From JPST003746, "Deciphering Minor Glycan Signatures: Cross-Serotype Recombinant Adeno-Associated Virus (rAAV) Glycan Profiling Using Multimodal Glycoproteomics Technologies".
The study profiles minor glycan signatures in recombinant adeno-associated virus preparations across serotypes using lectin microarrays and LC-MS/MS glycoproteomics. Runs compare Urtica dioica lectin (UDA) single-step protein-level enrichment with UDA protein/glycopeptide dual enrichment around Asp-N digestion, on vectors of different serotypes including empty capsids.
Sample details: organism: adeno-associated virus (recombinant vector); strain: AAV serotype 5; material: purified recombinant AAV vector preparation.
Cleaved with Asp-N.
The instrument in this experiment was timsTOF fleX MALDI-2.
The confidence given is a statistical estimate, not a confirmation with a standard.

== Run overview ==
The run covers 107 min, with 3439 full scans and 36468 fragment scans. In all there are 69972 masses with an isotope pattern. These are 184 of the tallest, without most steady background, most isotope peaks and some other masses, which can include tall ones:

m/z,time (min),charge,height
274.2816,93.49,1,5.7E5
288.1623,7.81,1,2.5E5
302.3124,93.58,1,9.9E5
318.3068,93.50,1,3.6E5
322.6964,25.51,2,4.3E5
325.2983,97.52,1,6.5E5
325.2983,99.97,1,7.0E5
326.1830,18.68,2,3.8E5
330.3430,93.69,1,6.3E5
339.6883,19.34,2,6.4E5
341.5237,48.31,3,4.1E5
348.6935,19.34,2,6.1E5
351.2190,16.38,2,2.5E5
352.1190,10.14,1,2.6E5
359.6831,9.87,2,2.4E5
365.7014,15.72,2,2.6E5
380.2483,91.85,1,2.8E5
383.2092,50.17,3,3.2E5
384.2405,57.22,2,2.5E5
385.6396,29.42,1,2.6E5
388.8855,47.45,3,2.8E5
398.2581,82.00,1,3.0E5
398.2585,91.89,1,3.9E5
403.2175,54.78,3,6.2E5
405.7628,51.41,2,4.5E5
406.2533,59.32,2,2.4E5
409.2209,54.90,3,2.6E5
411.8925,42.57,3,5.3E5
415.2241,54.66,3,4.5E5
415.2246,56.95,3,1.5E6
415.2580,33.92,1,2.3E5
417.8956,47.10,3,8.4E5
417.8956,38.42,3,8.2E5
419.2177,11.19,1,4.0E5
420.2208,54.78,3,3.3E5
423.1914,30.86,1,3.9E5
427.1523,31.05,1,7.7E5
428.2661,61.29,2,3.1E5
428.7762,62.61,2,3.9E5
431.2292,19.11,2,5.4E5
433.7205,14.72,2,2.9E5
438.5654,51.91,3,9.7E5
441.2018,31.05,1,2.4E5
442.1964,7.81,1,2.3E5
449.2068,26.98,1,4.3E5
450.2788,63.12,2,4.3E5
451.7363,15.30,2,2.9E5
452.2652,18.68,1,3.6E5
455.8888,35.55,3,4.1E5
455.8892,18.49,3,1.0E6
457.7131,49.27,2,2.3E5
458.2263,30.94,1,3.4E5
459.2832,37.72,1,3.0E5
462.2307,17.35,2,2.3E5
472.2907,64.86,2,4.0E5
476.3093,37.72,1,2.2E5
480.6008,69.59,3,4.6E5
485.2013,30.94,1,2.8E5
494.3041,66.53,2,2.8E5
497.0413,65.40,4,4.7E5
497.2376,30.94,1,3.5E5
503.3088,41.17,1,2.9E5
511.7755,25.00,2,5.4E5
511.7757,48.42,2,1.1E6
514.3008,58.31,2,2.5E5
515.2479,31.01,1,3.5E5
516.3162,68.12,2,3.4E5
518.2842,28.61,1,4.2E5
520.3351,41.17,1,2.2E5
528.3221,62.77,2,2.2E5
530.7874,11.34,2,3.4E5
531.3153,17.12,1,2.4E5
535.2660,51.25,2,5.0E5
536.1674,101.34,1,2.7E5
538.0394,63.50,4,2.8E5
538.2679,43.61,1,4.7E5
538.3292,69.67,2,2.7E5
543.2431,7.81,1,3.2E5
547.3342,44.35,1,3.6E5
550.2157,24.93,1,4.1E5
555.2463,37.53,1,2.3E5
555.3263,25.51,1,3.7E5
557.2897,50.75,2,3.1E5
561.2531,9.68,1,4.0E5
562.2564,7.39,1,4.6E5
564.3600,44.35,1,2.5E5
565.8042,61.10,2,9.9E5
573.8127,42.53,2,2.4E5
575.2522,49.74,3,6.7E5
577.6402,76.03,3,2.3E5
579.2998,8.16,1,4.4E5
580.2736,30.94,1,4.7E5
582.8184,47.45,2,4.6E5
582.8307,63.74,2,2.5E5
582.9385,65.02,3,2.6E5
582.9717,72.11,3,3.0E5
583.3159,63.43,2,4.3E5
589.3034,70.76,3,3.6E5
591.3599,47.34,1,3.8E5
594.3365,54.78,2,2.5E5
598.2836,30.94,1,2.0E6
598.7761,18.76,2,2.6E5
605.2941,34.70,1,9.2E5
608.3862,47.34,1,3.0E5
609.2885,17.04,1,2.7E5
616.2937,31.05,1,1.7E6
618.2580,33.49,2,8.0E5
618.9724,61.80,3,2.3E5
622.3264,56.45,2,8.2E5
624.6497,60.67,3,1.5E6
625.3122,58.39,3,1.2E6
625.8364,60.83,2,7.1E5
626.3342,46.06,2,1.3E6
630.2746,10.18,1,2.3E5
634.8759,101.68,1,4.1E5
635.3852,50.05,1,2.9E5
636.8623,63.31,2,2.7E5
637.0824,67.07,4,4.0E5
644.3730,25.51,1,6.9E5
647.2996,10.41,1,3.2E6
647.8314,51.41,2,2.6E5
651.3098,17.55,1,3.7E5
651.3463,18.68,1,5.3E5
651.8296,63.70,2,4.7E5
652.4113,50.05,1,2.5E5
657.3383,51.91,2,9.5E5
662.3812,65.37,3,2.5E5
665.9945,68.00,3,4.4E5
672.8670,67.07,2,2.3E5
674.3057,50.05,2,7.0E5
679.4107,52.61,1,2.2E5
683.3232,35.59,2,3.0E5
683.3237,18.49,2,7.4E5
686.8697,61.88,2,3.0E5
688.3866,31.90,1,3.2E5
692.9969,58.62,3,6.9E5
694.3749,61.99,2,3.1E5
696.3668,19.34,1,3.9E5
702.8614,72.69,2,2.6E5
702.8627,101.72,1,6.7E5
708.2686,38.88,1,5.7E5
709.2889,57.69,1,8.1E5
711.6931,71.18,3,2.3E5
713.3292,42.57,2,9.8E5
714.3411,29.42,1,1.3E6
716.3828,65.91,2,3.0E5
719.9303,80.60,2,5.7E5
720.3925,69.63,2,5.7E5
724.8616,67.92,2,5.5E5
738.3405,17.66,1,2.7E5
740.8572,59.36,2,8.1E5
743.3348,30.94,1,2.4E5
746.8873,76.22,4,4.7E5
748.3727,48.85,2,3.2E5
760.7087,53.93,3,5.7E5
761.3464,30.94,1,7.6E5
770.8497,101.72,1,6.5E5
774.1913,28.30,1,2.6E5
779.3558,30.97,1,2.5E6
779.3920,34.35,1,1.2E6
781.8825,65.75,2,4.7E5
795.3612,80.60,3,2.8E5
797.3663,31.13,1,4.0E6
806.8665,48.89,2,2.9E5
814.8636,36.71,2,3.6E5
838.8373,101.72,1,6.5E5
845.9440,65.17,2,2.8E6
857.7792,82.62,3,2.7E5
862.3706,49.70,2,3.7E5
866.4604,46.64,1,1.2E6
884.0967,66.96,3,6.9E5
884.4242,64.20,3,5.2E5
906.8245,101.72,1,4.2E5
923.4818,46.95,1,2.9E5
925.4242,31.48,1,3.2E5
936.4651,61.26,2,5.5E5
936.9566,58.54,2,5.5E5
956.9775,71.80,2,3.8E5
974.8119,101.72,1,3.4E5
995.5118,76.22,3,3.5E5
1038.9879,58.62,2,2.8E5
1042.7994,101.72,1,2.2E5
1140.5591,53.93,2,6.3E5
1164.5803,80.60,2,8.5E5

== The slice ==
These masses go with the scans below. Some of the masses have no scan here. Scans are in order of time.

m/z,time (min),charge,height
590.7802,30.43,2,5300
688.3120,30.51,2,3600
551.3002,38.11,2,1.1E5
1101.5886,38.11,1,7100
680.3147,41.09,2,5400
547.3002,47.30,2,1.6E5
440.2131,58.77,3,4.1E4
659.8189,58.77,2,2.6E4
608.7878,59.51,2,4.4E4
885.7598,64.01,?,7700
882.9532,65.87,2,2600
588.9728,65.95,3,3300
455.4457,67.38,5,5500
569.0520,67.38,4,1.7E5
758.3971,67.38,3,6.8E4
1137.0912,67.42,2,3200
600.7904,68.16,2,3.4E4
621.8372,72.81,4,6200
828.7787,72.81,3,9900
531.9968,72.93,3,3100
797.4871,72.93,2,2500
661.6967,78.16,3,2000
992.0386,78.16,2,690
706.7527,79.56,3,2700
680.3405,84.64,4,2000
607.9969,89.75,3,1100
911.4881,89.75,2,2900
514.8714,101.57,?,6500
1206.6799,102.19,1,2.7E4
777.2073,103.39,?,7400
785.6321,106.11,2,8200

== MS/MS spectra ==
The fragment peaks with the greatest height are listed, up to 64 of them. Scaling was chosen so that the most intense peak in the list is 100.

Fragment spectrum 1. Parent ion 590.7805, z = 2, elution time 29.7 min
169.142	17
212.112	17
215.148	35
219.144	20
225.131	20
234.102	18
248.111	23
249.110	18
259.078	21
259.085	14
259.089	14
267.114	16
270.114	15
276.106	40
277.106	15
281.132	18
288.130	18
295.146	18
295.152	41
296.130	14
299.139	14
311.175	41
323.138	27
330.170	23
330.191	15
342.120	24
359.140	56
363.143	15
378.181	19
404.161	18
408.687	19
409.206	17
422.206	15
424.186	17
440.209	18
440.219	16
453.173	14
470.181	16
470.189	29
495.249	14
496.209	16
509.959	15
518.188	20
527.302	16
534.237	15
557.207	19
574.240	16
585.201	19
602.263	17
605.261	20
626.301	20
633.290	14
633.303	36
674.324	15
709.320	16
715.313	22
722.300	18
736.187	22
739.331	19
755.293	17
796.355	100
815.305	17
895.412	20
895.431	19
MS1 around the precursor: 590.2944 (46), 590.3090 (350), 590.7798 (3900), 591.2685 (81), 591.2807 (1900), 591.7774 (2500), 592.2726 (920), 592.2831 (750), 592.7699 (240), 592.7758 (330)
Matches: unidentified

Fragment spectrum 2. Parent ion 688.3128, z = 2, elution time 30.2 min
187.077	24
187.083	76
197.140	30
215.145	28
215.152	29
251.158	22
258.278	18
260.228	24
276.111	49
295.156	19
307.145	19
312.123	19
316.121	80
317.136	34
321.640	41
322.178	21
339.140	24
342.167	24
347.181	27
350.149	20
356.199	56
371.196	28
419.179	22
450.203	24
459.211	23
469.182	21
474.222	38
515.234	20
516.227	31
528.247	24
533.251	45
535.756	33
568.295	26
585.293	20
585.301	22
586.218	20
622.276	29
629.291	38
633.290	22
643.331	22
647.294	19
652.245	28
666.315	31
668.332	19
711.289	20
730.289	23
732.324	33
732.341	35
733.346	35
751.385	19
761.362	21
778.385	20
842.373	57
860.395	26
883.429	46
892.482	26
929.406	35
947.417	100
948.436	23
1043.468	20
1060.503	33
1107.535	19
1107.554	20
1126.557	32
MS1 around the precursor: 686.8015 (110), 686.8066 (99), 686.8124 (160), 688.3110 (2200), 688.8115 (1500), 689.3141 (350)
Matches:
1. DAELSQM[Oxidation]QTHIS [0.99]
Assignments:
187.077	24	?
187.083	76	?
197.140	30	?
215.145	28	?
215.152	29	?
251.158	22	?
258.278	18	?
260.228	24	?
276.111	49	?
295.156	19	?
307.145	19	?
312.123	19	?
316.121	80	?
317.136	34	?
321.640	41	?
322.178	21	?
339.140	24	?
342.167	24	?
347.181	27	?
350.149	20	?
356.199	56	y3
371.196	28	?
419.179	22	?
450.203	24	?
459.211	23	?
469.182	21	?
474.222	38	y8(2+)
515.234	20	?
516.227	31	b5
528.247	24	?
533.251	45	?
535.756	33	?
568.295	26	?
585.293	20	?
585.301	22	y5
586.218	20	?
622.276	29	y11-17(2+)
629.291	38	?
633.290	22	?
643.331	22	?
647.294	19	?
652.245	28	?
666.315	31	?
668.332	19	?
711.289	20	?
730.289	23	?
732.324	33	?
732.341	35	y6
733.346	35	?
751.385	19	?
761.362	21	?
778.385	20	?
842.373	57	y7-18
860.395	26	y7
883.429	46	y8-64
892.482	26	?
929.406	35	y8-18
947.417	100	y8
948.436	23	?
1043.468	20	y9-17
1060.503	33	y9
1107.535	19	?
1107.554	20	?
1126.557	32	?

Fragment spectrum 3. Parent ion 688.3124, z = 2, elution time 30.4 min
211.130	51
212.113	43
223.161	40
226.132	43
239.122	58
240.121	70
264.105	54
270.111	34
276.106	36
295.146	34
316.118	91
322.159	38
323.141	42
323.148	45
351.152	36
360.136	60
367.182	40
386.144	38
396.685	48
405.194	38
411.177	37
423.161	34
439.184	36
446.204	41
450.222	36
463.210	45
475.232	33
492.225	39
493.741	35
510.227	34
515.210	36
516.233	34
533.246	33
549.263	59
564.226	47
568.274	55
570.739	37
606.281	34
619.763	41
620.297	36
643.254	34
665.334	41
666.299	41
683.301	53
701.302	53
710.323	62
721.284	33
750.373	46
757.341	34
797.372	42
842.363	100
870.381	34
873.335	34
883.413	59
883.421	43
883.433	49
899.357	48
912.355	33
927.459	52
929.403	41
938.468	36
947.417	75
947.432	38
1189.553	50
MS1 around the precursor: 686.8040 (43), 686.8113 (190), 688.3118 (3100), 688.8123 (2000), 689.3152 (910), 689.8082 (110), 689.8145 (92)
Matches:
1. DAELSQM[Oxidation]QTHIS [0.90]
Assignments:
211.130	51	?
212.113	43	?
223.161	40	?
226.132	43	?
239.122	58	?
240.121	70	?
264.105	54	?
270.111	34	?
276.106	36	?
295.146	34	?
316.118	91	b3
322.159	38	?
323.141	42	?
323.148	45	?
351.152	36	?
360.136	60	?
367.182	40	?
386.144	38	?
396.685	48	?
405.194	38	?
411.177	37	?
423.161	34	?
439.184	36	?
446.204	41	?
450.222	36	?
463.210	45	?
475.232	33	?
492.225	39	?
493.741	35	?
510.227	34	?
515.210	36	?
516.233	34	b5
533.246	33	?
549.263	59	?
564.226	47	?
568.274	55	y5-17
570.739	37	b10-17(2+)
606.281	34	?
619.763	41	?
620.297	36	?
643.254	34	?
665.334	41	?
666.299	41	?
683.301	53	?
701.302	53	?
710.323	62	?
721.284	33	?
750.373	46	?
757.341	34	?
797.372	42	?
842.363	100	?
870.381	34	?
873.335	34	?
883.413	59	?
883.421	43	y8-64
883.433	49	?
899.357	48	?
912.355	33	?
927.459	52	?
929.403	41	y8-18
938.468	36	?
947.417	75	?
947.432	38	y8
1189.553	50	y10

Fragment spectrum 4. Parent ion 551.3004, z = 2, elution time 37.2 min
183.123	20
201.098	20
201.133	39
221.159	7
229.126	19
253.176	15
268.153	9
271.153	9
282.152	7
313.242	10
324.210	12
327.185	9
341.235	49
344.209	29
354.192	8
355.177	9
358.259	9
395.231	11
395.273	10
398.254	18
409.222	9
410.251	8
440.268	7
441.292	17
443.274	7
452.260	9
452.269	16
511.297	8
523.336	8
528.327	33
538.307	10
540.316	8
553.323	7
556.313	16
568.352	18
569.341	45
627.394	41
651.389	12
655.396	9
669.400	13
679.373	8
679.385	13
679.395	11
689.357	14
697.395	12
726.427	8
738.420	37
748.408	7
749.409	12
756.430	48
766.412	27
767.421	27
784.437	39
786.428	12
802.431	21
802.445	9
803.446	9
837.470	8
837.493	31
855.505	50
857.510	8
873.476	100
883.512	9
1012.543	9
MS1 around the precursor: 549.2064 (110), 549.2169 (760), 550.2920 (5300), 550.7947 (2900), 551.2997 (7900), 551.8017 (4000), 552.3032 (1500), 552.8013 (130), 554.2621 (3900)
Matches:
1. EVALRQSVEA [0.99]
Assignments:
183.123	20	?
201.098	20	?
201.133	39	?
221.159	7	?
229.126	19	?
253.176	15	?
268.153	9	?
271.153	9	?
282.152	7	?
313.242	10	?
324.210	12	?
327.185	9	?
341.235	49	?
344.209	29	?
354.192	8	?
355.177	9	?
358.259	9	?
395.231	11	b4-18
395.273	10	?
398.254	18	int. LRQ
409.222	9	?
410.251	8	?
440.268	7	?
441.292	17	?
443.274	7	?
452.260	9	?
452.269	16	?
511.297	8	?
523.336	8	?
528.327	33	?
538.307	10	?
540.316	8	?
553.323	7	?
556.313	16	?
568.352	18	?
569.341	45	b5
627.394	41	?
651.389	12	?
655.396	9	?
669.400	13	?
679.373	8	?
679.385	13	b6-18
679.395	11	?
689.357	14	y6
697.395	12	b6
726.427	8	?
738.420	37	?
748.408	7	?
749.409	12	?
756.430	48	?
766.412	27	b7-18
767.421	27	?
784.437	39	b7
786.428	12	?
802.431	21	?
802.445	9	y7
803.446	9	y7 13C
837.470	8	?
837.493	31	?
855.505	50	a8
857.510	8	?
873.476	100	y8
883.512	9	b8
1012.543	9	b9

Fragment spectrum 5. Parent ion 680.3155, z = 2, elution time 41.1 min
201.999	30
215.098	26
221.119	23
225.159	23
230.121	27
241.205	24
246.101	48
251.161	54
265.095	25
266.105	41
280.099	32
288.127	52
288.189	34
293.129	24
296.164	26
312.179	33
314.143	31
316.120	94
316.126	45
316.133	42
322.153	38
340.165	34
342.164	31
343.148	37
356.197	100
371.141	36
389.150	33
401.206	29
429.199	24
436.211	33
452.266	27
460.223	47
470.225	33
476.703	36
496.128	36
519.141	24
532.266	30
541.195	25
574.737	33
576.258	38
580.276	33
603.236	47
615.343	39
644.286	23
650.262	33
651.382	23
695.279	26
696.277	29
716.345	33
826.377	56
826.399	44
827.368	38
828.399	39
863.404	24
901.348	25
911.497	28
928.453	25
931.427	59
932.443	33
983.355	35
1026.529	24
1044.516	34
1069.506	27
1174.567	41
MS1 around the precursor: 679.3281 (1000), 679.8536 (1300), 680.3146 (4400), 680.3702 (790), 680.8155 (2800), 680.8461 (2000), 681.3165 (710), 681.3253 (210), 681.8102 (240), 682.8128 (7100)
Compared with scan 2, this peptide measures about 15.99 Da lighter. The peaks in common include scan 2's y3. Shifted by that mass: that scan's y6 to 716.345, y8 to 931.427, y9 to 1044.516.
Matches:
1. DAELSQMQTHIS [0.90]
Assignments:
201.999	30	?
215.098	26	?
221.119	23	?
225.159	23	?
230.121	27	?
241.205	24	?
246.101	48	?
251.161	54	?
265.095	25	?
266.105	41	?
280.099	32	?
288.127	52	?
288.189	34	?
293.129	24	?
296.164	26	?
312.179	33	?
314.143	31	?
316.120	94	b3
316.126	45	?
316.133	42	?
322.153	38	?
340.165	34	?
342.164	31	?
343.148	37	?
356.197	100	y3
371.141	36	?
389.150	33	?
401.206	29	a4
429.199	24	b4
436.211	33	?
452.266	27	?
460.223	47	int. LSQM
470.225	33	?
476.703	36	?
496.128	36	?
519.141	24	?
532.266	30	?
541.195	25	?
574.737	33	?
576.258	38	?
580.276	33	?
603.236	47	?
615.343	39	?
644.286	23	b6
650.262	33	?
651.382	23	?
695.279	26	?
696.277	29	?
716.345	33	y6
826.377	56	y7-18
826.399	44	?
827.368	38	y7-17
828.399	39	?
863.404	24	?
901.348	25	?
911.497	28	?
928.453	25	?
931.427	59	y8
932.443	33	?
983.355	35	?
1026.529	24	?
1044.516	34	y9
1069.506	27	?
1174.567	41	?

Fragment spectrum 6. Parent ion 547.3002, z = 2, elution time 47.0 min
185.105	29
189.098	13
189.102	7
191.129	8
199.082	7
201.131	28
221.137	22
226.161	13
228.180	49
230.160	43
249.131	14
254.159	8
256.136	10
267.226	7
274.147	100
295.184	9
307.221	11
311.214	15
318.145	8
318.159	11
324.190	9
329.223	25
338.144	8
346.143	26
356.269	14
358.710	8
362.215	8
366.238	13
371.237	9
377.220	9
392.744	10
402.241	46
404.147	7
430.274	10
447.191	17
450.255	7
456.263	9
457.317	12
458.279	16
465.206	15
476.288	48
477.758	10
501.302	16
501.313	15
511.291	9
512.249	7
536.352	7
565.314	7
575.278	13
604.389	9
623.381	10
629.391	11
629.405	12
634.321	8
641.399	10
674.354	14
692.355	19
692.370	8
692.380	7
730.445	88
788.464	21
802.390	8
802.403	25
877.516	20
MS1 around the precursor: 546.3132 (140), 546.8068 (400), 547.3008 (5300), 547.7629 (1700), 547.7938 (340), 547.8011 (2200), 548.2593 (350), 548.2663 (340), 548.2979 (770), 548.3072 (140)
Matches:
1. DTFTKVKPSA [0.99]
Assignments:
185.105	29	?
189.098	13	?
189.102	7	?
191.129	8	?
199.082	7	?
201.131	28	?
221.137	22	?
226.161	13	?
228.180	49	?
230.160	43	?
249.131	14	?
254.159	8	?
256.136	10	?
267.226	7	?
274.147	100	?
295.184	9	?
307.221	11	?
311.214	15	?
318.145	8	?
318.159	11	?
324.190	9	?
329.223	25	?
338.144	8	?
346.143	26	b3-18
356.269	14	int. KVK
358.710	8	?
362.215	8	?
366.238	13	?
371.237	9	?
377.220	9	int. FTK
392.744	10	?
402.241	46	y4
404.147	7	?
430.274	10	?
447.191	17	b4-18
450.255	7	b8-18(2+)
456.263	9	?
457.317	12	int. TKVK
458.279	16	?
465.206	15	b4
476.288	48	int. FTKV
477.758	10	?
501.302	16	y5
501.313	15	?
511.291	9	?
512.249	7	?
536.352	7	?
565.314	7	?
575.278	13	b5-18
604.389	9	?
623.381	10	?
629.391	11	?
629.405	12	y6
634.321	8	?
641.399	10	?
674.354	14	b6-18
692.355	19	b6
692.370	8	?
692.380	7	?
730.445	88	y7
788.464	21	?
802.390	8	?
802.403	25	?
877.516	20	y8

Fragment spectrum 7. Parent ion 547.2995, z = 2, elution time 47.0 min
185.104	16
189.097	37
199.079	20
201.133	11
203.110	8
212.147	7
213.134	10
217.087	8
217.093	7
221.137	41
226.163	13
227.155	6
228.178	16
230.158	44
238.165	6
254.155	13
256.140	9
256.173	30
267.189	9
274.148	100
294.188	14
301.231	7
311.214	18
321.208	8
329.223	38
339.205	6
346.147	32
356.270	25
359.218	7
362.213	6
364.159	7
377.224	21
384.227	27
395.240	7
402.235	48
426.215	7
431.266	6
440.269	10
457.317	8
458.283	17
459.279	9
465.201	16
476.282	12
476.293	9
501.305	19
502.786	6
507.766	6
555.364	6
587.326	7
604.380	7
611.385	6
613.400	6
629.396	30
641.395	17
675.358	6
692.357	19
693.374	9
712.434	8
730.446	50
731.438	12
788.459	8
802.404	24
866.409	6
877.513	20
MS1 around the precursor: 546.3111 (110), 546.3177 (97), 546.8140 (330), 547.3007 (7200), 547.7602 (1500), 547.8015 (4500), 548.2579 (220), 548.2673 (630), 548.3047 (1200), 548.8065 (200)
Same precursor as scan 6 and at about the same time. Shared peaks include scan 6's b4, b6, y4, y5, y6, y7 and y8.
Matches:
1. DTFTKVKPSA [0.98]
Assignments:
185.104	16	?
189.097	37	?
199.079	20	?
201.133	11	?
203.110	8	?
212.147	7	?
213.134	10	?
217.087	8	?
217.093	7	?
221.137	41	?
226.163	13	?
227.155	6	?
228.178	16	?
230.158	44	?
238.165	6	?
254.155	13	?
256.140	9	?
256.173	30	?
267.189	9	?
274.148	100	?
294.188	14	?
301.231	7	?
311.214	18	?
321.208	8	?
329.223	38	?
339.205	6	?
346.147	32	?
356.270	25	?
359.218	7	?
362.213	6	?
364.159	7	?
377.224	21	?
384.227	27	y4-18
395.240	7	?
402.235	48	y4
426.215	7	?
431.266	6	?
440.269	10	?
457.317	8	int. TKVK
458.283	17	?
459.279	9	?
465.201	16	b4
476.282	12	?
476.293	9	?
501.305	19	y5
502.786	6	?
507.766	6	?
555.364	6	?
587.326	7	?
604.380	7	?
611.385	6	y6-18
613.400	6	?
629.396	30	y6
641.395	17	?
675.358	6	?
692.357	19	b6
693.374	9	?
712.434	8	y7-18
730.446	50	y7
731.438	12	?
788.459	8	?
802.404	24	?
866.409	6	?
877.513	20	y8

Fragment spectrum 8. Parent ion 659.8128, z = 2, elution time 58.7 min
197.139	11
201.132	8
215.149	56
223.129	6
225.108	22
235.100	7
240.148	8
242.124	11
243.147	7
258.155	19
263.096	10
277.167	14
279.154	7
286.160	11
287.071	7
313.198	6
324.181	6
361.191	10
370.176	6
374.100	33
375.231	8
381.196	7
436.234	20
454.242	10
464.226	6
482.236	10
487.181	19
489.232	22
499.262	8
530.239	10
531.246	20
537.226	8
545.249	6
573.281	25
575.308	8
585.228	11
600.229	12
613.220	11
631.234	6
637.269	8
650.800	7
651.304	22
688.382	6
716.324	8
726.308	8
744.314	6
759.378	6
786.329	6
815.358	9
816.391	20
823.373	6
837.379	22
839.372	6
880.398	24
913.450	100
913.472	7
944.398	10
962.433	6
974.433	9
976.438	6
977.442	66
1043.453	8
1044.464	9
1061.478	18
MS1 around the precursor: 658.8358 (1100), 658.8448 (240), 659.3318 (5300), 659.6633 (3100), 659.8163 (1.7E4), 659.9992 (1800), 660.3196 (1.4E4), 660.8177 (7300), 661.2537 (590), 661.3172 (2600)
Matches:
1. EKSHC[+45.9877]IAEVEK [0.90]
Assignments:
197.139	11	?
201.132	8	?
215.149	56	?
223.129	6	?
225.108	22	?
235.100	7	?
240.148	8	?
242.124	11	?
243.147	7	?
258.155	19	?
263.096	10	?
277.167	14	?
279.154	7	y5-18(2+)
286.160	11	?
287.071	7	?
313.198	6	?
324.181	6	?
361.191	10	?
370.176	6	?
374.100	33	?
375.231	8	y3
381.196	7	?
436.234	20	?
454.242	10	a4
464.226	6	b4-18
482.236	10	b4
487.181	19	int. SHC[+45.9877]I
489.232	22	?
499.262	8	?
530.239	10	?
531.246	20	y9(2+)
537.226	8	?
545.249	6	?
573.281	25	?
575.308	8	y5
585.228	11	?
600.229	12	?
613.220	11	b5-18
631.234	6	b5
637.269	8	?
650.800	7	parent-18(2+)
651.304	22	parent-17(2+)
688.382	6	y6
716.324	8	a6
726.308	8	b6-18
744.314	6	b6
759.378	6	?
786.329	6	?
815.358	9	b7
816.391	20	?
823.373	6	?
837.379	22	y7
839.372	6	?
880.398	24	?
913.450	100	?
913.472	7	?
944.398	10	b8
962.433	6	?
974.433	9	y8
976.438	6	?
977.442	66	?
1043.453	8	b9
1044.464	9	y9-17
1061.478	18	y9

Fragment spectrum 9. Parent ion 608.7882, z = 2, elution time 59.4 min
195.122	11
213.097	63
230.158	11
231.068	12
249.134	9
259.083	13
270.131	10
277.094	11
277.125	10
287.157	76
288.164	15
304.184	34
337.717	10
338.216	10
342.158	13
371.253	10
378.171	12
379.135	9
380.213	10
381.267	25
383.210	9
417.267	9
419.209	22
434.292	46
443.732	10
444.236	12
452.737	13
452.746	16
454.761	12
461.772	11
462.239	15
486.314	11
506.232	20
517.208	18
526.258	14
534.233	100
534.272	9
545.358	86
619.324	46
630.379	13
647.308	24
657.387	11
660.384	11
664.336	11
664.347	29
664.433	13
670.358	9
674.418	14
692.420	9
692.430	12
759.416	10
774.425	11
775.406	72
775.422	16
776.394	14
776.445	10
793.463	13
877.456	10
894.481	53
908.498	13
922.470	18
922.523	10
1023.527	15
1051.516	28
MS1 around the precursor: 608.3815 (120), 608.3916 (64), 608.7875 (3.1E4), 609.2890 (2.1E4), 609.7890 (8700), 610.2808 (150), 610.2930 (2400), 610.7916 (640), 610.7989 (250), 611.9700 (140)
Matches:
1. DDFRIKFEM[Oxidation] [0.98]
Assignments:
195.122	11	?
213.097	63	?
230.158	11	?
231.068	12	?
249.134	9	?
259.083	13	?
270.131	10	?
277.094	11	?
277.125	10	?
287.157	76	?
288.164	15	?
304.184	34	?
337.717	10	?
338.216	10	?
342.158	13	?
371.253	10	?
378.171	12	?
379.135	9	?
380.213	10	?
381.267	25	?
383.210	9	?
417.267	9	?
419.209	22	?
434.292	46	?
443.732	10	?
444.236	12	?
452.737	13	b7-18(2+)
452.746	16	?
454.761	12	?
461.772	11	?
462.239	15	?
486.314	11	?
506.232	20	a4
517.208	18	b4-17
526.258	14	b8(2+)
534.233	100	b4
534.272	9	?
545.358	86	?
619.324	46	?
630.379	13	?
647.308	24	b5
657.387	11	?
660.384	11	?
664.336	11	?
664.347	29	?
664.433	13	?
670.358	9	?
674.418	14	?
692.420	9	?
692.430	12	?
759.416	10	?
774.425	11	?
775.406	72	b6
775.422	16	?
776.394	14	?
776.445	10	?
793.463	13	?
877.456	10	?
894.481	53	a7
908.498	13	?
922.470	18	b7
922.523	10	?
1023.527	15	?
1051.516	28	b8

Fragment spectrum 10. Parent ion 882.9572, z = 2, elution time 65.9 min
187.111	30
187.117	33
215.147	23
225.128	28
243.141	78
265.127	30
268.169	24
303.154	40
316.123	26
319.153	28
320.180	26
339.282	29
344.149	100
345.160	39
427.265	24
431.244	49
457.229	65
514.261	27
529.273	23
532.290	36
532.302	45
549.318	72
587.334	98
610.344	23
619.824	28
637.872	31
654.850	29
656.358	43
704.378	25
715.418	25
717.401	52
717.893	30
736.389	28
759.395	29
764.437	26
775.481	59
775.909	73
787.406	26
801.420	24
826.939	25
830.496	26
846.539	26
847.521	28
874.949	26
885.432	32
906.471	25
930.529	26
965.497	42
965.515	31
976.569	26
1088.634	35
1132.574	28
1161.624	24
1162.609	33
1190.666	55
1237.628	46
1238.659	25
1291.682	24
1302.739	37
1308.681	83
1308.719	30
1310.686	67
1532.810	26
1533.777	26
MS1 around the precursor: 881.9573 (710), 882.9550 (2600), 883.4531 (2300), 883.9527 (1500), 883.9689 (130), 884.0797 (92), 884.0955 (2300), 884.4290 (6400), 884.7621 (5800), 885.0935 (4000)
Matches:
1. DVEIATYRKLLEGEE [0.80]
Assignments:
187.111	30	a2
187.117	33	?
215.147	23	?
225.128	28	?
243.141	78	?
265.127	30	?
268.169	24	?
303.154	40	?
316.123	26	?
319.153	28	?
320.180	26	?
339.282	29	?
344.149	100	b3
345.160	39	?
427.265	24	?
431.244	49	?
457.229	65	b4
514.261	27	?
529.273	23	?
532.290	36	?
532.302	45	?
549.318	72	int. TYRK
587.334	98	?
610.344	23	?
619.824	28	?
637.872	31	?
654.850	29	y11(2+)
656.358	43	?
704.378	25	?
715.418	25	?
717.401	52	?
717.893	30	?
736.389	28	b13-17(2+)
759.395	29	?
764.437	26	?
775.481	59	?
775.909	73	y13(2+)
787.406	26	?
801.420	24	?
826.939	25	?
830.496	26	?
846.539	26	?
847.521	28	?
874.949	26	?
885.432	32	?
906.471	25	?
930.529	26	?
965.497	42	?
965.515	31	?
976.569	26	?
1088.634	35	?
1132.574	28	?
1161.624	24	?
1162.609	33	?
1190.666	55	?
1237.628	46	y10
1238.659	25	?
1291.682	24	?
1302.739	37	b11
1308.681	83	y11
1308.719	30	?
1310.686	67	?
1532.810	26	y13-18
1533.777	26	y13-17

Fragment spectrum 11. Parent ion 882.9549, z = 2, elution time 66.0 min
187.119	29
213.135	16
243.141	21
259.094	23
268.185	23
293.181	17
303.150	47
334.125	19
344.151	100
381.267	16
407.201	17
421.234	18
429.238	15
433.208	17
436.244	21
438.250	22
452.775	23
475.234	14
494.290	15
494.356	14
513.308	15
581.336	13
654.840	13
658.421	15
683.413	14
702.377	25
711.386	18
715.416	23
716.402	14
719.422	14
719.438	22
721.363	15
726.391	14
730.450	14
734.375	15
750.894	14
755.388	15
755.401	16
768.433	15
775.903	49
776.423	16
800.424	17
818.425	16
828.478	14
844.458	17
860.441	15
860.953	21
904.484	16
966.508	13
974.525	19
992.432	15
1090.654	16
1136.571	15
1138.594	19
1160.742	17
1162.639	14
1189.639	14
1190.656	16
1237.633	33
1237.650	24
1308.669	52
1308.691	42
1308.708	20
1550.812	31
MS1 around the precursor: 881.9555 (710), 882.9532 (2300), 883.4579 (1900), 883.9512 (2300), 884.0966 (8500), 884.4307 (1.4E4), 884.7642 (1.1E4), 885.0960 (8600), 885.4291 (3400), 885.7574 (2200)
Matches:
1. DVEIATYRKLLEGEE [0.85]
Assignments:
187.119	29	?
213.135	16	?
243.141	21	?
259.094	23	y2-18
268.185	23	?
293.181	17	?
303.150	47	?
334.125	19	y3
344.151	100	b3
381.267	16	?
407.201	17	?
421.234	18	?
429.238	15	?
433.208	17	?
436.244	21	?
438.250	22	?
452.775	23	?
475.234	14	?
494.290	15	?
494.356	14	?
513.308	15	?
581.336	13	?
654.840	13	y11(2+)
658.421	15	?
683.413	14	?
702.377	25	y12-18(2+)
711.386	18	y12(2+)
715.416	23	?
716.402	14	b12(2+)
719.422	14	?
719.438	22	?
721.363	15	?
726.391	14	?
730.450	14	?
734.375	15	?
750.894	14	?
755.388	15	?
755.401	16	?
768.433	15	?
775.903	49	y13(2+)
776.423	16	?
800.424	17	b14-18(2+)
818.425	16	?
828.478	14	?
844.458	17	?
860.441	15	?
860.953	21	?
904.484	16	?
966.508	13	?
974.525	19	?
992.432	15	?
1090.654	16	?
1136.571	15	?
1138.594	19	?
1160.742	17	?
1162.639	14	?
1189.639	14	b10
1190.656	16	?
1237.633	33	?
1237.650	24	y10
1308.669	52	y11
1308.691	42	?
1308.708	20	?
1550.812	31	y13

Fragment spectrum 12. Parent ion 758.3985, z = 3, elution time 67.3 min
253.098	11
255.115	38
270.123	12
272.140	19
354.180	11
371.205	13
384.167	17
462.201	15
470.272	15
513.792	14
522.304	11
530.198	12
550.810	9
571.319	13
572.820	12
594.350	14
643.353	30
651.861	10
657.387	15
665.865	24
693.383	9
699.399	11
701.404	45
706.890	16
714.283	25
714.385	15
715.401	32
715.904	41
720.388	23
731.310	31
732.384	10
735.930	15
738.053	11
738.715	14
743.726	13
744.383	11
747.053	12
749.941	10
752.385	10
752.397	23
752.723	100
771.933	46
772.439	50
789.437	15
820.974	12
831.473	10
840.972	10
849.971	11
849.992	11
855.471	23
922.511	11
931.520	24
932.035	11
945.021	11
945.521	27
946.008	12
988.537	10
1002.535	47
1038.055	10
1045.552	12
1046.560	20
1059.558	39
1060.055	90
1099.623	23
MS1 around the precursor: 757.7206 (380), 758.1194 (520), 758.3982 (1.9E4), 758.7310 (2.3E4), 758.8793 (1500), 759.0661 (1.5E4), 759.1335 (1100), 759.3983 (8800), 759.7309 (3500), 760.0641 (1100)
Matches:
1. DRVVTKSTRTWVLPSYNNH [0.99]
Assignments:
253.098	11	y2-17
255.115	38	?
270.123	12	y2
272.140	19	b2
354.180	11	b3-17
371.205	13	b3
384.167	17	y3
462.201	15	int. PSYN
470.272	15	b4
513.792	14	b9-17(2+)
522.304	11	b9(2+)
530.198	12	y4-17
550.810	9	?
571.319	13	b5
572.820	12	b10(2+)
594.350	14	?
643.353	30	?
651.861	10	?
657.387	15	?
665.865	24	b11(2+)
693.383	9	?
699.399	11	?
701.404	45	?
706.890	16	b12-17(2+)
714.283	25	y6-17
714.385	15	?
715.401	32	b12(2+)
715.904	41	b12(2+) 13C
720.388	23	?
731.310	31	y6
732.384	10	?
735.930	15	?
738.053	11	?
738.715	14	?
743.726	13	?
744.383	11	y12(2+)
747.053	12	?
749.941	10	?
752.385	10	?
752.397	23	parent-18(3+)
752.723	100	parent-17(3+)
771.933	46	b13(2+)
772.439	50	b13(2+) 13C
789.437	15	?
820.974	12	?
831.473	10	?
840.972	10	?
849.971	11	?
849.992	11	?
855.471	23	b15-17(2+)
922.511	11	?
931.520	24	?
932.035	11	?
945.021	11	?
945.521	27	b16(2+)
946.008	12	?
988.537	10	?
1002.535	47	b17(2+)
1038.055	10	?
1045.552	12	?
1046.560	20	?
1059.558	39	b18(2+)
1060.055	90	b18(2+) 13C
1099.623	23	?

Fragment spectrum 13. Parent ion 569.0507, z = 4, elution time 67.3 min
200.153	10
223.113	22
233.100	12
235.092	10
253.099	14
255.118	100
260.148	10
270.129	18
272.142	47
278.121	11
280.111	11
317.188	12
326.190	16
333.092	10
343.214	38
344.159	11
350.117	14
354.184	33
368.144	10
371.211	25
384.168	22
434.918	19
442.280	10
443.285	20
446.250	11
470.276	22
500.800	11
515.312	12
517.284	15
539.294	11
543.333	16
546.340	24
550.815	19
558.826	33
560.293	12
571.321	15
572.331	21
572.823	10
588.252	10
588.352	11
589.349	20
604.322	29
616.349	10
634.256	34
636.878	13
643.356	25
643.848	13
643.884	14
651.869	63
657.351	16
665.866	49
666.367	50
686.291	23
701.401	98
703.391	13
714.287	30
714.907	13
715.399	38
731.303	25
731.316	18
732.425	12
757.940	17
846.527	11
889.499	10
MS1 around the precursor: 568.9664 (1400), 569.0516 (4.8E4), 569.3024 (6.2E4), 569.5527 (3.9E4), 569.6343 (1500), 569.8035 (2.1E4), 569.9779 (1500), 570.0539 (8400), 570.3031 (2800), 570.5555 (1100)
The same neutral mass as scan 12, in a different charge state and at about the same time. Recurring here: scan 12's b3, b4, b5, b10(2+), b11(2+), b12(2+), y3 and y6.
Matches:
1. DRVVTKSTRTWVLPSYNNH [0.99]
Assignments:
200.153	10	?
223.113	22	?
233.100	12	?
235.092	10	?
253.099	14	?
255.118	100	?
260.148	10	?
270.129	18	?
272.142	47	?
278.121	11	?
280.111	11	?
317.188	12	?
326.190	16	?
333.092	10	?
343.214	38	a3
344.159	11	?
350.117	14	?
354.184	33	b3-17
368.144	10	?
371.211	25	b3
384.168	22	y3
434.918	19	?
442.280	10	a4
443.285	20	?
446.250	11	?
470.276	22	b4
500.800	11	?
515.312	12	?
517.284	15	?
539.294	11	?
543.333	16	?
546.340	24	?
550.815	19	?
558.826	33	?
560.293	12	?
571.321	15	b5
572.331	21	?
572.823	10	b10(2+)
588.252	10	?
588.352	11	?
589.349	20	?
604.322	29	?
616.349	10	?
634.256	34	y5
636.878	13	?
643.356	25	?
643.848	13	?
643.884	14	?
651.869	63	?
657.351	16	b11-17(2+)
665.866	49	b11(2+)
666.367	50	b11(2+) 13C
686.291	23	?
701.401	98	?
703.391	13	?
714.287	30	y6-17
714.907	13	?
715.399	38	b12(2+)
731.303	25	?
731.316	18	y6
732.425	12	?
757.940	17	?
846.527	11	?
889.499	10	?

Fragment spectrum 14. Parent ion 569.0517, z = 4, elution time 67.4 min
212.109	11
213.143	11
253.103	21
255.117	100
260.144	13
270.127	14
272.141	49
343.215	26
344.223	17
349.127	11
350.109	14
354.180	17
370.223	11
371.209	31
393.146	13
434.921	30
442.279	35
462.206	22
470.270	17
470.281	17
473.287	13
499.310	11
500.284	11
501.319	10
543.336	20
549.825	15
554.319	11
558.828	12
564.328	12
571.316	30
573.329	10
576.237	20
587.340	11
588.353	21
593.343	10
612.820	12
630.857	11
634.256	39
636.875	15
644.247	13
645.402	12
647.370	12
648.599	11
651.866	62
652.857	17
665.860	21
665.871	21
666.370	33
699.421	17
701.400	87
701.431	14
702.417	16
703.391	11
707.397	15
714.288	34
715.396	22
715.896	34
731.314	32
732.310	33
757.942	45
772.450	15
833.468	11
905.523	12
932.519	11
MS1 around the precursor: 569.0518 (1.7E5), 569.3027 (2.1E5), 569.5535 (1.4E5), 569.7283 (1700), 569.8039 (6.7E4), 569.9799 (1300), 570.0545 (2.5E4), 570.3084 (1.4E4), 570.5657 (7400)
Same precursor as scan 13 and at about the same time. Recurring here: that scan's b3, b4, b5, b11(2+), b12(2+), y5 and y6.
Matches:
1. DRVVTKSTRTWVLPSYNNH [0.90]
Assignments:
212.109	11	?
213.143	11	?
253.103	21	?
255.117	100	?
260.144	13	?
270.127	14	?
272.141	49	?
343.215	26	a3
344.223	17	?
349.127	11	?
350.109	14	?
354.180	17	b3-17
370.223	11	?
371.209	31	b3
393.146	13	?
434.921	30	?
442.279	35	?
462.206	22	?
470.270	17	b4
470.281	17	?
473.287	13	?
499.310	11	?
500.284	11	int. TWVL
501.319	10	?
543.336	20	?
549.825	15	?
554.319	11	?
558.828	12	?
564.328	12	?
571.316	30	b5
573.329	10	?
576.237	20	int. PSYNN
587.340	11	?
588.353	21	?
593.343	10	?
612.820	12	?
630.857	11	?
634.256	39	y5
636.875	15	?
644.247	13	?
645.402	12	?
647.370	12	?
648.599	11	?
651.866	62	?
652.857	17	?
665.860	21	b11(2+)
665.871	21	?
666.370	33	?
699.421	17	b6
701.400	87	?
701.431	14	?
702.417	16	?
703.391	11	?
707.397	15	?
714.288	34	y6-17
715.396	22	b12(2+)
715.896	34	b12(2+) 13C
731.314	32	y6
732.310	33	?
757.942	45	?
772.450	15	?
833.468	11	?
905.523	12	?
932.519	11	?

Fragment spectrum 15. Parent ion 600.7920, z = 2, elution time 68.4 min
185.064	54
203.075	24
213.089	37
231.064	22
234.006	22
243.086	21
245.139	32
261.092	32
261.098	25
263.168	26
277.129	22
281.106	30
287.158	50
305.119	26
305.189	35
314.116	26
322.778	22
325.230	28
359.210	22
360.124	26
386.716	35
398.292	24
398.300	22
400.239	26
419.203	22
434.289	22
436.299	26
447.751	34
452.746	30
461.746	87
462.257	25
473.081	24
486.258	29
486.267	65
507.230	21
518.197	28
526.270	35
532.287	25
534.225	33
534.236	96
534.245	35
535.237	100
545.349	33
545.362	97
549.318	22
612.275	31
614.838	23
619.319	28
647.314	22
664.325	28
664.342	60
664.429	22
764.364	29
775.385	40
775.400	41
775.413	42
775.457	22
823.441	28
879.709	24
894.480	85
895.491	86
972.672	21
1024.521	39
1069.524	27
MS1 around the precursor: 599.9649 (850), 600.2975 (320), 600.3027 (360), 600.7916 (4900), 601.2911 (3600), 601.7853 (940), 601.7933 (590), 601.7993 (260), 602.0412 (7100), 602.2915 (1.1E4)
Relative to scan 9, this peptide measures about 15.99 Da lighter. Shared peaks include that scan's b4, b5, b6 and b8(2+).
Matches:
1. DDFRIKFEM [0.99]
Assignments:
185.064	54	?
203.075	24	?
213.089	37	?
231.064	22	b2
234.006	22	?
243.086	21	?
245.139	32	?
261.092	32	y2-18
261.098	25	?
263.168	26	?
277.129	22	?
281.106	30	?
287.158	50	?
305.119	26	?
305.189	35	?
314.116	26	?
322.778	22	?
325.230	28	?
359.210	22	?
360.124	26	b3-18
386.716	35	?
398.292	24	?
398.300	22	?
400.239	26	?
419.203	22	?
434.289	22	?
436.299	26	?
447.751	34	?
452.746	30	b7-18(2+)
461.746	87	b7(2+)
462.257	25	?
473.081	24	?
486.258	29	?
486.267	65	?
507.230	21	?
518.197	28	?
526.270	35	b8(2+)
532.287	25	?
534.225	33	?
534.236	96	b4
534.245	35	?
535.237	100	?
545.349	33	?
545.362	97	?
549.318	22	?
612.275	31	?
614.838	23	?
619.319	28	?
647.314	22	b5
664.325	28	?
664.342	60	?
664.429	22	?
764.364	29	?
775.385	40	?
775.400	41	?
775.413	42	b6
775.457	22	?
823.441	28	y6
879.709	24	?
894.480	85	?
895.491	86	?
972.672	21	?
1024.521	39	?
1069.524	27	?

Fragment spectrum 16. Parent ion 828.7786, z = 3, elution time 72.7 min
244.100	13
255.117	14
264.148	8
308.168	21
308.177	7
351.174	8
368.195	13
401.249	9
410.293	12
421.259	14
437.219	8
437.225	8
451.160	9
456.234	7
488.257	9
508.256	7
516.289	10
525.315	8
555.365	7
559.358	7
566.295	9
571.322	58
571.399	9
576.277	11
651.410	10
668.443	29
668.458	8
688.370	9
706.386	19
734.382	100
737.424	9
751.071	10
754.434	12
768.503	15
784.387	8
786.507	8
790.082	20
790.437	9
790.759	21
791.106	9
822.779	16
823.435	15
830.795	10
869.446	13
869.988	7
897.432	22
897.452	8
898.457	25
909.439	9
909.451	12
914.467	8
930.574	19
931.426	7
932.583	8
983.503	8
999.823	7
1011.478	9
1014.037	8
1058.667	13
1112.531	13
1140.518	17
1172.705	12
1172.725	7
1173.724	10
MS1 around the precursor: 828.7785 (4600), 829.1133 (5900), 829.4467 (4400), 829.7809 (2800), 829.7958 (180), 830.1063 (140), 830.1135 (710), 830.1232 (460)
Matches:
1. DRISVYYNEATGGKYVPRAILV [0.90]
Assignments:
244.100	13	?
255.117	14	?
264.148	8	?
308.168	21	?
308.177	7	?
351.174	8	?
368.195	13	b3-17
401.249	9	?
410.293	12	?
421.259	14	?
437.219	8	?
437.225	8	?
451.160	9	?
456.234	7	?
488.257	9	?
508.256	7	?
516.289	10	int. YVPR
525.315	8	?
555.365	7	?
559.358	7	?
566.295	9	?
571.322	58	b5
571.399	9	y5
576.277	11	?
651.410	10	y6-17
668.443	29	y6
668.458	8	?
688.370	9	?
706.386	19	a6
734.382	100	b6
737.424	9	y14(2+)
751.071	10	?
754.434	12	?
768.503	15	?
784.387	8	?
786.507	8	?
790.082	20	?
790.437	9	y21(3+)
790.759	21	?
791.106	9	?
822.779	16	parent-18(3+)
823.435	15	?
830.795	10	?
869.446	13	a7
869.988	7	?
897.432	22	?
897.452	8	b7
898.457	25	?
909.439	9	?
909.451	12	?
914.467	8	?
930.574	19	y8
931.426	7	?
932.583	8	?
983.503	8	?
999.823	7	?
1011.478	9	b8
1014.037	8	?
1058.667	13	y9
1112.531	13	a9
1140.518	17	b9
1172.705	12	?
1172.725	7	y11
1173.724	10	?

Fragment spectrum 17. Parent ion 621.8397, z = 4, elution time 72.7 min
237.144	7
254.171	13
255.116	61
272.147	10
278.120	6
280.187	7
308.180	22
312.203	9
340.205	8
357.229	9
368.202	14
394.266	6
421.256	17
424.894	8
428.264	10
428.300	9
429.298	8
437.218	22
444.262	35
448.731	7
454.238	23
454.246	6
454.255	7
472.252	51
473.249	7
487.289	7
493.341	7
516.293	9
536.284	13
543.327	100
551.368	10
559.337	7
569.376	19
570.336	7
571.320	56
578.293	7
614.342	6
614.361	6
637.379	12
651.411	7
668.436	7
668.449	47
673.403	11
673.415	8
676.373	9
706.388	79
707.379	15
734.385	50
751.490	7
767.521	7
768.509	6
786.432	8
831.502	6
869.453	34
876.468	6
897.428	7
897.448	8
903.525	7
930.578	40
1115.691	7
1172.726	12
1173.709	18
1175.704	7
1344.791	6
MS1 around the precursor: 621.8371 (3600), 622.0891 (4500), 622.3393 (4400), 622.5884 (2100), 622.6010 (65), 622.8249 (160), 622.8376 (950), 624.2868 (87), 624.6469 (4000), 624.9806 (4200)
The same neutral mass as scan 16, in a different charge state and at about the same time. The peaks in common include that scan's b5, b6, b7, y6, y8 and y11.
Matches:
1. DRISVYYNEATGGKYVPRAILV [0.99]
Assignments:
237.144	7	?
254.171	13	?
255.116	61	?
272.147	10	?
278.120	6	?
280.187	7	?
308.180	22	?
312.203	9	?
340.205	8	?
357.229	9	a3
368.202	14	?
394.266	6	?
421.256	17	?
424.894	8	?
428.264	10	?
428.300	9	?
429.298	8	?
437.218	22	?
444.262	35	?
448.731	7	?
454.238	23	b4-18
454.246	6	?
454.255	7	?
472.252	51	b4
473.249	7	?
487.289	7	?
493.341	7	?
516.293	9	int. YVPR
536.284	13	?
543.327	100	a5
551.368	10	int. PRAIL
559.337	7	?
569.376	19	?
570.336	7	?
571.320	56	b5
578.293	7	?
614.342	6	?
614.361	6	?
637.379	12	y12(2+)
651.411	7	y6-17
668.436	7	?
668.449	47	y6
673.403	11	?
673.415	8	?
676.373	9	?
706.388	79	a6
707.379	15	?
734.385	50	b6
751.490	7	?
767.521	7	y7
768.509	6	?
786.432	8	?
831.502	6	?
869.453	34	a7
876.468	6	?
897.428	7	?
897.448	8	b7
903.525	7	?
930.578	40	y8
1115.691	7	y10
1172.726	12	y11
1173.709	18	?
1175.704	7	?
1344.791	6	y13

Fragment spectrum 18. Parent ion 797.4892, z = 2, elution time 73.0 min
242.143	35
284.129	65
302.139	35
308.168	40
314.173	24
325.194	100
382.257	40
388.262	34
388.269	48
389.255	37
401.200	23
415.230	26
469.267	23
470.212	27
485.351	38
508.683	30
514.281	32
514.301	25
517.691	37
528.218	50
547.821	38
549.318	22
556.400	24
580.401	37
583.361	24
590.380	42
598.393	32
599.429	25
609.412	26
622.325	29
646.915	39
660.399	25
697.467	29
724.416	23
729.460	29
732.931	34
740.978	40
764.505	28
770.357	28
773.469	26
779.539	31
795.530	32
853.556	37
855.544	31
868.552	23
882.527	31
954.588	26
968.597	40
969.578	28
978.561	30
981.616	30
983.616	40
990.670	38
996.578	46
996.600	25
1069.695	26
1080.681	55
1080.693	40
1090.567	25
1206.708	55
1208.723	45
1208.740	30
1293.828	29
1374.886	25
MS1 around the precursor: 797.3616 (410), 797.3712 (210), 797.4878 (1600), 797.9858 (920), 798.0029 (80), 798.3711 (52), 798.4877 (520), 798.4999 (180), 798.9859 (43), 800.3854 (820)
Matches:
1. DSVIVVLRNPLIAGK [0.99]
Assignments:
242.143	35	?
284.129	65	b3-18
302.139	35	b3
308.168	40	?
314.173	24	?
325.194	100	?
382.257	40	?
388.262	34	y4
388.269	48	?
389.255	37	?
401.200	23	?
415.230	26	?
469.267	23	?
470.212	27	?
485.351	38	?
508.683	30	?
514.281	32	b5
514.301	25	?
517.691	37	?
528.218	50	?
547.821	38	?
549.318	22	?
556.400	24	?
580.401	37	?
583.361	24	?
590.380	42	y11(2+)
598.393	32	y6
599.429	25	?
609.412	26	?
622.325	29	?
646.915	39	y12(2+)
660.399	25	b12(2+)
697.467	29	?
724.416	23	?
729.460	29	?
732.931	34	?
740.978	40	?
764.505	28	?
770.357	28	?
773.469	26	?
779.539	31	?
795.530	32	?
853.556	37	?
855.544	31	?
868.552	23	y8
882.527	31	b8
954.588	26	?
968.597	40	?
969.578	28	?
978.561	30	b9-18
981.616	30	y9
983.616	40	?
990.670	38	?
996.578	46	b9
996.600	25	?
1069.695	26	?
1080.681	55	?
1080.693	40	y10
1090.567	25	?
1206.708	55	b11
1208.723	45	?
1208.740	30	?
1293.828	29	?
1374.886	25	y13-17

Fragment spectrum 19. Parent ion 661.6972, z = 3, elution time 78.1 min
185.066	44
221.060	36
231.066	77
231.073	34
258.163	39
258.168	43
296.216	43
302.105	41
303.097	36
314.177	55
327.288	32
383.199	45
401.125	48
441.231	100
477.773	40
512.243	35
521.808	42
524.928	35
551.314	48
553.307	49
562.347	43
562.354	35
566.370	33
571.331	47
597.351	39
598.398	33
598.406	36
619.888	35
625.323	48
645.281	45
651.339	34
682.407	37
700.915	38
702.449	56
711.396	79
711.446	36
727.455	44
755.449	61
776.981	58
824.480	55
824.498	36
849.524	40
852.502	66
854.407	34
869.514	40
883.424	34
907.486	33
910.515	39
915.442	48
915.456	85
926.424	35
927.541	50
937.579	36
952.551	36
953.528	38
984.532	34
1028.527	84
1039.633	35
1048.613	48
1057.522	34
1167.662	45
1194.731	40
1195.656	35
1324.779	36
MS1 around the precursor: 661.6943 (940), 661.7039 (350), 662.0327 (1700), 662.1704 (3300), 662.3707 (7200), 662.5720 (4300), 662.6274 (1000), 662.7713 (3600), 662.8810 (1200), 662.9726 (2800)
Matches:
1. DDAELATRALPELTKLLN [0.30]
2. DDAELATRAIPELTKLLN [0.30]
The I/L forms fit the peaks equally well.
Assignments for the leading candidate:
185.066	44	?
221.060	36	?
231.066	77	?
231.073	34	?
258.163	39	?
258.168	43	?
296.216	43	?
302.105	41	?
303.097	36	?
314.177	55	?
327.288	32	?
383.199	45	?
401.125	48	?
441.231	100	?
477.773	40	?
512.243	35	?
521.808	42	?
524.928	35	?
551.314	48	?
553.307	49	?
562.347	43	?
562.354	35	?
566.370	33	?
571.331	47	?
597.351	39	?
598.398	33	?
598.406	36	?
619.888	35	?
625.323	48	?
645.281	45	?
651.339	34	?
682.407	37	?
700.915	38	?
702.449	56	?
711.396	79	?
711.446	36	?
727.455	44	?
755.449	61	?
776.981	58	y14(2+)
824.480	55	?
824.498	36	?
849.524	40	?
852.502	66	?
854.407	34	b8-18
869.514	40	?
883.424	34	?
907.486	33	?
910.515	39	y8-17
915.442	48	?
915.456	85	?
926.424	35	b9-17
927.541	50	y8
937.579	36	?
952.551	36	?
953.528	38	?
984.532	34	?
1028.527	84	?
1039.633	35	?
1048.613	48	?
1057.522	34	?
1167.662	45	?
1194.731	40	?
1195.656	35	?
1324.779	36	?

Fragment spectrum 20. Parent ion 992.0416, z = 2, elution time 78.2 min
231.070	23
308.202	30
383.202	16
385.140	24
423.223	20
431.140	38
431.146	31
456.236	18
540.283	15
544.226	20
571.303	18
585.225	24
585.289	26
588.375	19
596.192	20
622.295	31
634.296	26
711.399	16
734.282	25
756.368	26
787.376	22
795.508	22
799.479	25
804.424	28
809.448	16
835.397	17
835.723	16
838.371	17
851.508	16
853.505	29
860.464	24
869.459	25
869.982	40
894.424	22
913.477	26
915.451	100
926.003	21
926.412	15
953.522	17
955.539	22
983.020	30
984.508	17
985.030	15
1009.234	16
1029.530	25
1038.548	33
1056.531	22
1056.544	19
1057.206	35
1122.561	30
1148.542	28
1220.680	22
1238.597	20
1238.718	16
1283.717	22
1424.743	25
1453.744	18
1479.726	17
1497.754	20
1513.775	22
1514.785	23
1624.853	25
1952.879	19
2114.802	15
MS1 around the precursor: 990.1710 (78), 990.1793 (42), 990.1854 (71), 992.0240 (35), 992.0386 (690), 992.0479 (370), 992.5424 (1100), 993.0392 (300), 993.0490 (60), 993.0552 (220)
Matches:
1. DDAELATRALPELTKLLN [0.45]
2. DDAELATRAIPELTKLLN [0.45]
The I/L forms fit the peaks equally well.
Assignments for the leading candidate:
231.070	23	?
308.202	30	?
383.202	16	?
385.140	24	?
423.223	20	?
431.140	38	b4
431.146	31	?
456.236	18	?
540.283	15	?
544.226	20	b5
571.303	18	?
585.225	24	?
585.289	26	?
588.375	19	y5
596.192	20	?
622.295	31	?
634.296	26	?
711.399	16	?
734.282	25	?
756.368	26	?
787.376	22	?
795.508	22	?
799.479	25	?
804.424	28	b15-17(2+)
809.448	16	?
835.397	17	?
835.723	16	?
838.371	17	?
851.508	16	?
853.505	29	?
860.464	24	b16-18(2+)
869.459	25	b16(2+)
869.982	40	?
894.424	22	?
913.477	26	?
915.451	100	?
926.003	21	b17(2+)
926.412	15	b9-17
953.522	17	?
955.539	22	?
983.020	30	parent-18(2+)
984.508	17	?
985.030	15	?
1009.234	16	?
1029.530	25	?
1038.548	33	?
1056.531	22	b10
1056.544	19	?
1057.206	35	?
1122.561	30	?
1148.542	28	?
1220.680	22	?
1238.597	20	?
1238.718	16	?
1283.717	22	?
1424.743	25	?
1453.744	18	?
1479.726	17	b14-17
1497.754	20	?
1513.775	22	?
1514.785	23	?
1624.853	25	b15
1952.879	19	?
2114.802	15	?

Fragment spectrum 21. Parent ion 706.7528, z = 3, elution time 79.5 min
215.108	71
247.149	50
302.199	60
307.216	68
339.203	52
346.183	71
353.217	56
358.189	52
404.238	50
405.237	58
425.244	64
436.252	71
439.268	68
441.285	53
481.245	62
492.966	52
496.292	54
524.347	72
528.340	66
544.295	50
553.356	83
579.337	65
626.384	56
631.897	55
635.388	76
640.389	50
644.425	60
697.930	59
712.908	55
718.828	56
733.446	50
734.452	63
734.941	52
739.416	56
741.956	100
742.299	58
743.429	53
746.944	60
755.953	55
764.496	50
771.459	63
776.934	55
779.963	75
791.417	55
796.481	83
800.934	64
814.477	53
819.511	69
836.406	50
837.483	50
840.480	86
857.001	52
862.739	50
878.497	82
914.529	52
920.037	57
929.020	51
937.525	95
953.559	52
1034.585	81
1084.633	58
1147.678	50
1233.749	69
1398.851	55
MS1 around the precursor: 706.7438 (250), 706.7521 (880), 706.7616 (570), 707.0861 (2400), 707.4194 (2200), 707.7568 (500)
Matches:
1. DVLSTKPVLNKLTVYTTLI [0.60]
Assignments:
215.108	71	?
247.149	50	?
302.199	60	?
307.216	68	?
339.203	52	?
346.183	71	?
353.217	56	?
358.189	52	?
404.238	50	?
405.237	58	?
425.244	64	?
436.252	71	?
439.268	68	?
441.285	53	?
481.245	62	?
492.966	52	?
496.292	54	?
524.347	72	?
528.340	66	?
544.295	50	?
553.356	83	?
579.337	65	?
626.384	56	?
631.897	55	?
635.388	76	y17(3+)
640.389	50	?
644.425	60	?
697.930	59	?
712.908	55	?
718.828	56	?
733.446	50	?
734.452	63	?
734.941	52	?
739.416	56	?
741.956	100	?
742.299	58	?
743.429	53	?
746.944	60	?
755.953	55	?
764.496	50	?
771.459	63	?
776.934	55	?
779.963	75	?
791.417	55	?
796.481	83	?
800.934	64	?
814.477	53	?
819.511	69	?
836.406	50	?
837.483	50	?
840.480	86	b8
857.001	52	?
862.739	50	?
878.497	82	b16-17(2+)
914.529	52	?
920.037	57	?
929.020	51	b17-17(2+)
937.525	95	b17(2+)
953.559	52	b9
1034.585	81	?
1084.633	58	?
1147.678	50	y10-18
1233.749	69	?
1398.851	55	?

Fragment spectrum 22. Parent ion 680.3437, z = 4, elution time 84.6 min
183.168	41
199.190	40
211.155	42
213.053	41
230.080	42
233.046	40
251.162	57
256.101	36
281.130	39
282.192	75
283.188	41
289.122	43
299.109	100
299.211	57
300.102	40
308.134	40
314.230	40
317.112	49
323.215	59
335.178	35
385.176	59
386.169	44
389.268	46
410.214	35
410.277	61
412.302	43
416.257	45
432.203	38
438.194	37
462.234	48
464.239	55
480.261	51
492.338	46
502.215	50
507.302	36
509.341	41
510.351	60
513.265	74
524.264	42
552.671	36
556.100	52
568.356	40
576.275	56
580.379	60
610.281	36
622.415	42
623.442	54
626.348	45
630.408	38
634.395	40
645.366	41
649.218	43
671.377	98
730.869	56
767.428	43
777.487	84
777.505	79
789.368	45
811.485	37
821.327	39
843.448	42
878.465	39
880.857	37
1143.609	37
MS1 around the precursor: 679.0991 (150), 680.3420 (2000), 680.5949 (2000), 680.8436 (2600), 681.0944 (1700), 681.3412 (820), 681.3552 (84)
Matches:
1. DNSLKIISNASC[+45.9877]TTNC[+45.9877]LAPLAKVIH [0.60]
Assignments:
183.168	41	?
199.190	40	?
211.155	42	?
213.053	41	b2-17
230.080	42	b2
233.046	40	?
251.162	57	?
256.101	36	?
281.130	39	?
282.192	75	?
283.188	41	?
289.122	43	?
299.109	100	?
299.211	57	?
300.102	40	?
308.134	40	?
314.230	40	?
317.112	49	b3
323.215	59	?
335.178	35	?
385.176	59	?
386.169	44	?
389.268	46	?
410.214	35	?
410.277	61	?
412.302	43	?
416.257	45	y8-17(2+)
432.203	38	?
438.194	37	?
462.234	48	?
464.239	55	?
480.261	51	?
492.338	46	?
502.215	50	?
507.302	36	?
509.341	41	?
510.351	60	?
513.265	74	?
524.264	42	?
552.671	36	?
556.100	52	?
568.356	40	?
576.275	56	?
580.379	60	?
610.281	36	?
622.415	42	?
623.442	54	?
626.348	45	?
630.408	38	?
634.395	40	?
645.366	41	?
649.218	43	?
671.377	98	b6
730.869	56	?
767.428	43	b7-17
777.487	84	?
777.505	79	y7
789.368	45	?
811.485	37	?
821.327	39	?
843.448	42	?
878.465	39	?
880.857	37	?
1143.609	37	b11

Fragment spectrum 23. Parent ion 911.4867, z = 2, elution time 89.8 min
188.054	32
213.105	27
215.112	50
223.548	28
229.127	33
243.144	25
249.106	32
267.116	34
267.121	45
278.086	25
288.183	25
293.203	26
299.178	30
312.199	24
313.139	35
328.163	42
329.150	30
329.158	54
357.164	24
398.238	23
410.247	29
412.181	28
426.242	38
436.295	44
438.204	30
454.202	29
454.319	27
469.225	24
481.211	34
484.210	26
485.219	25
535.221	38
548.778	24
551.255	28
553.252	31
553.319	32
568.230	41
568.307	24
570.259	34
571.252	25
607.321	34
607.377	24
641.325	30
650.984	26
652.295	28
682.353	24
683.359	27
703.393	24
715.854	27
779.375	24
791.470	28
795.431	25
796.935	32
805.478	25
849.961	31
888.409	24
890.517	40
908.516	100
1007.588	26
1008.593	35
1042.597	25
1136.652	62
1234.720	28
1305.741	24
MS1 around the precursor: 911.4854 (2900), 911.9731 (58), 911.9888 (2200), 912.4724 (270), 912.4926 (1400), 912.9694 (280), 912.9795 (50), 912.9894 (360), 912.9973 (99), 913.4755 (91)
Matches:
1. DVNTSAVQVLIEHIGNL [0.99]
Assignments:
188.054	32	?
213.105	27	?
215.112	50	?
223.548	28	?
229.127	33	?
243.144	25	?
249.106	32	?
267.116	34	?
267.121	45	?
278.086	25	?
288.183	25	?
293.203	26	?
299.178	30	?
312.199	24	?
313.139	35	?
328.163	42	?
329.150	30	b3
329.158	54	?
357.164	24	?
398.238	23	y4-18
410.247	29	?
412.181	28	b4-18
426.242	38	?
436.295	44	?
438.204	30	?
454.202	29	?
454.319	27	?
469.225	24	?
481.211	34	?
484.210	26	?
485.219	25	?
535.221	38	?
548.778	24	?
551.255	28	?
553.252	31	?
553.319	32	y5
568.230	41	?
568.307	24	?
570.259	34	b6-18
571.252	25	?
607.321	34	?
607.377	24	?
641.325	30	?
650.984	26	?
652.295	28	?
682.353	24	y6
683.359	27	?
703.393	24	?
715.854	27	?
779.375	24	?
791.470	28	?
795.431	25	y7
796.935	32	?
805.478	25	?
849.961	31	?
888.409	24	?
890.517	40	y8-18
908.516	100	y8
1007.588	26	y9
1008.593	35	?
1042.597	25	?
1136.652	62	?
1234.720	28	y11
1305.741	24	y12

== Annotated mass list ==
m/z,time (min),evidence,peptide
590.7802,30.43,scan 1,unknown
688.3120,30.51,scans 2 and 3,DAELSQM[Oxidation]QTHIS
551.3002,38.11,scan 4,EVALRQSVEA
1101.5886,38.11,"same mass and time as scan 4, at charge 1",EVALRQSVEA
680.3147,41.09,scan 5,DAELSQMQTHIS
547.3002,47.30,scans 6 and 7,DTFTKVKPSA
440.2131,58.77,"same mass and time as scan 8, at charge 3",EKSHC[+45.9877]IAEVEK
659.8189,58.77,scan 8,EKSHC[+45.9877]IAEVEK
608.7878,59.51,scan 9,DDFRIKFEM[Oxidation]
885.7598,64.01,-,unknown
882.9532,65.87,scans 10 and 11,DVEIATYRKLLEGEE
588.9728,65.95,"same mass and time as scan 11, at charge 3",DVEIATYRKLLEGEE
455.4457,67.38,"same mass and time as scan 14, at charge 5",DRVVTKSTRTWVLPSYNNH
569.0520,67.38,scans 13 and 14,DRVVTKSTRTWVLPSYNNH
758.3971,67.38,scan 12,DRVVTKSTRTWVLPSYNNH
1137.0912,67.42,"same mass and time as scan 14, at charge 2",DRVVTKSTRTWVLPSYNNH
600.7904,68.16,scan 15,DDFRIKFEM
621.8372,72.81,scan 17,DRISVYYNEATGGKYVPRAILV
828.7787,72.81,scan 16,DRISVYYNEATGGKYVPRAILV
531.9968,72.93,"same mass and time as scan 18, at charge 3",DSVIVVLRNPLIAGK
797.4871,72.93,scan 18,DSVIVVLRNPLIAGK
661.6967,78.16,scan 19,DDAELATRALPELTKLLN (only a guess)
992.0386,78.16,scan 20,DDAELATRALPELTKLLN (I or L uncertain)
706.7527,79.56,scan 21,DVLSTKPVLNKLTVYTTLI (uncertain)
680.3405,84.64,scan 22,DNSLKIISNASC[+45.9877]TTNC[+45.9877]LAPLAKVIH (uncertain)
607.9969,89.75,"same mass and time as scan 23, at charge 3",DVNTSAVQVLIEHIGNL
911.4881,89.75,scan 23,DVNTSAVQVLIEHIGNL
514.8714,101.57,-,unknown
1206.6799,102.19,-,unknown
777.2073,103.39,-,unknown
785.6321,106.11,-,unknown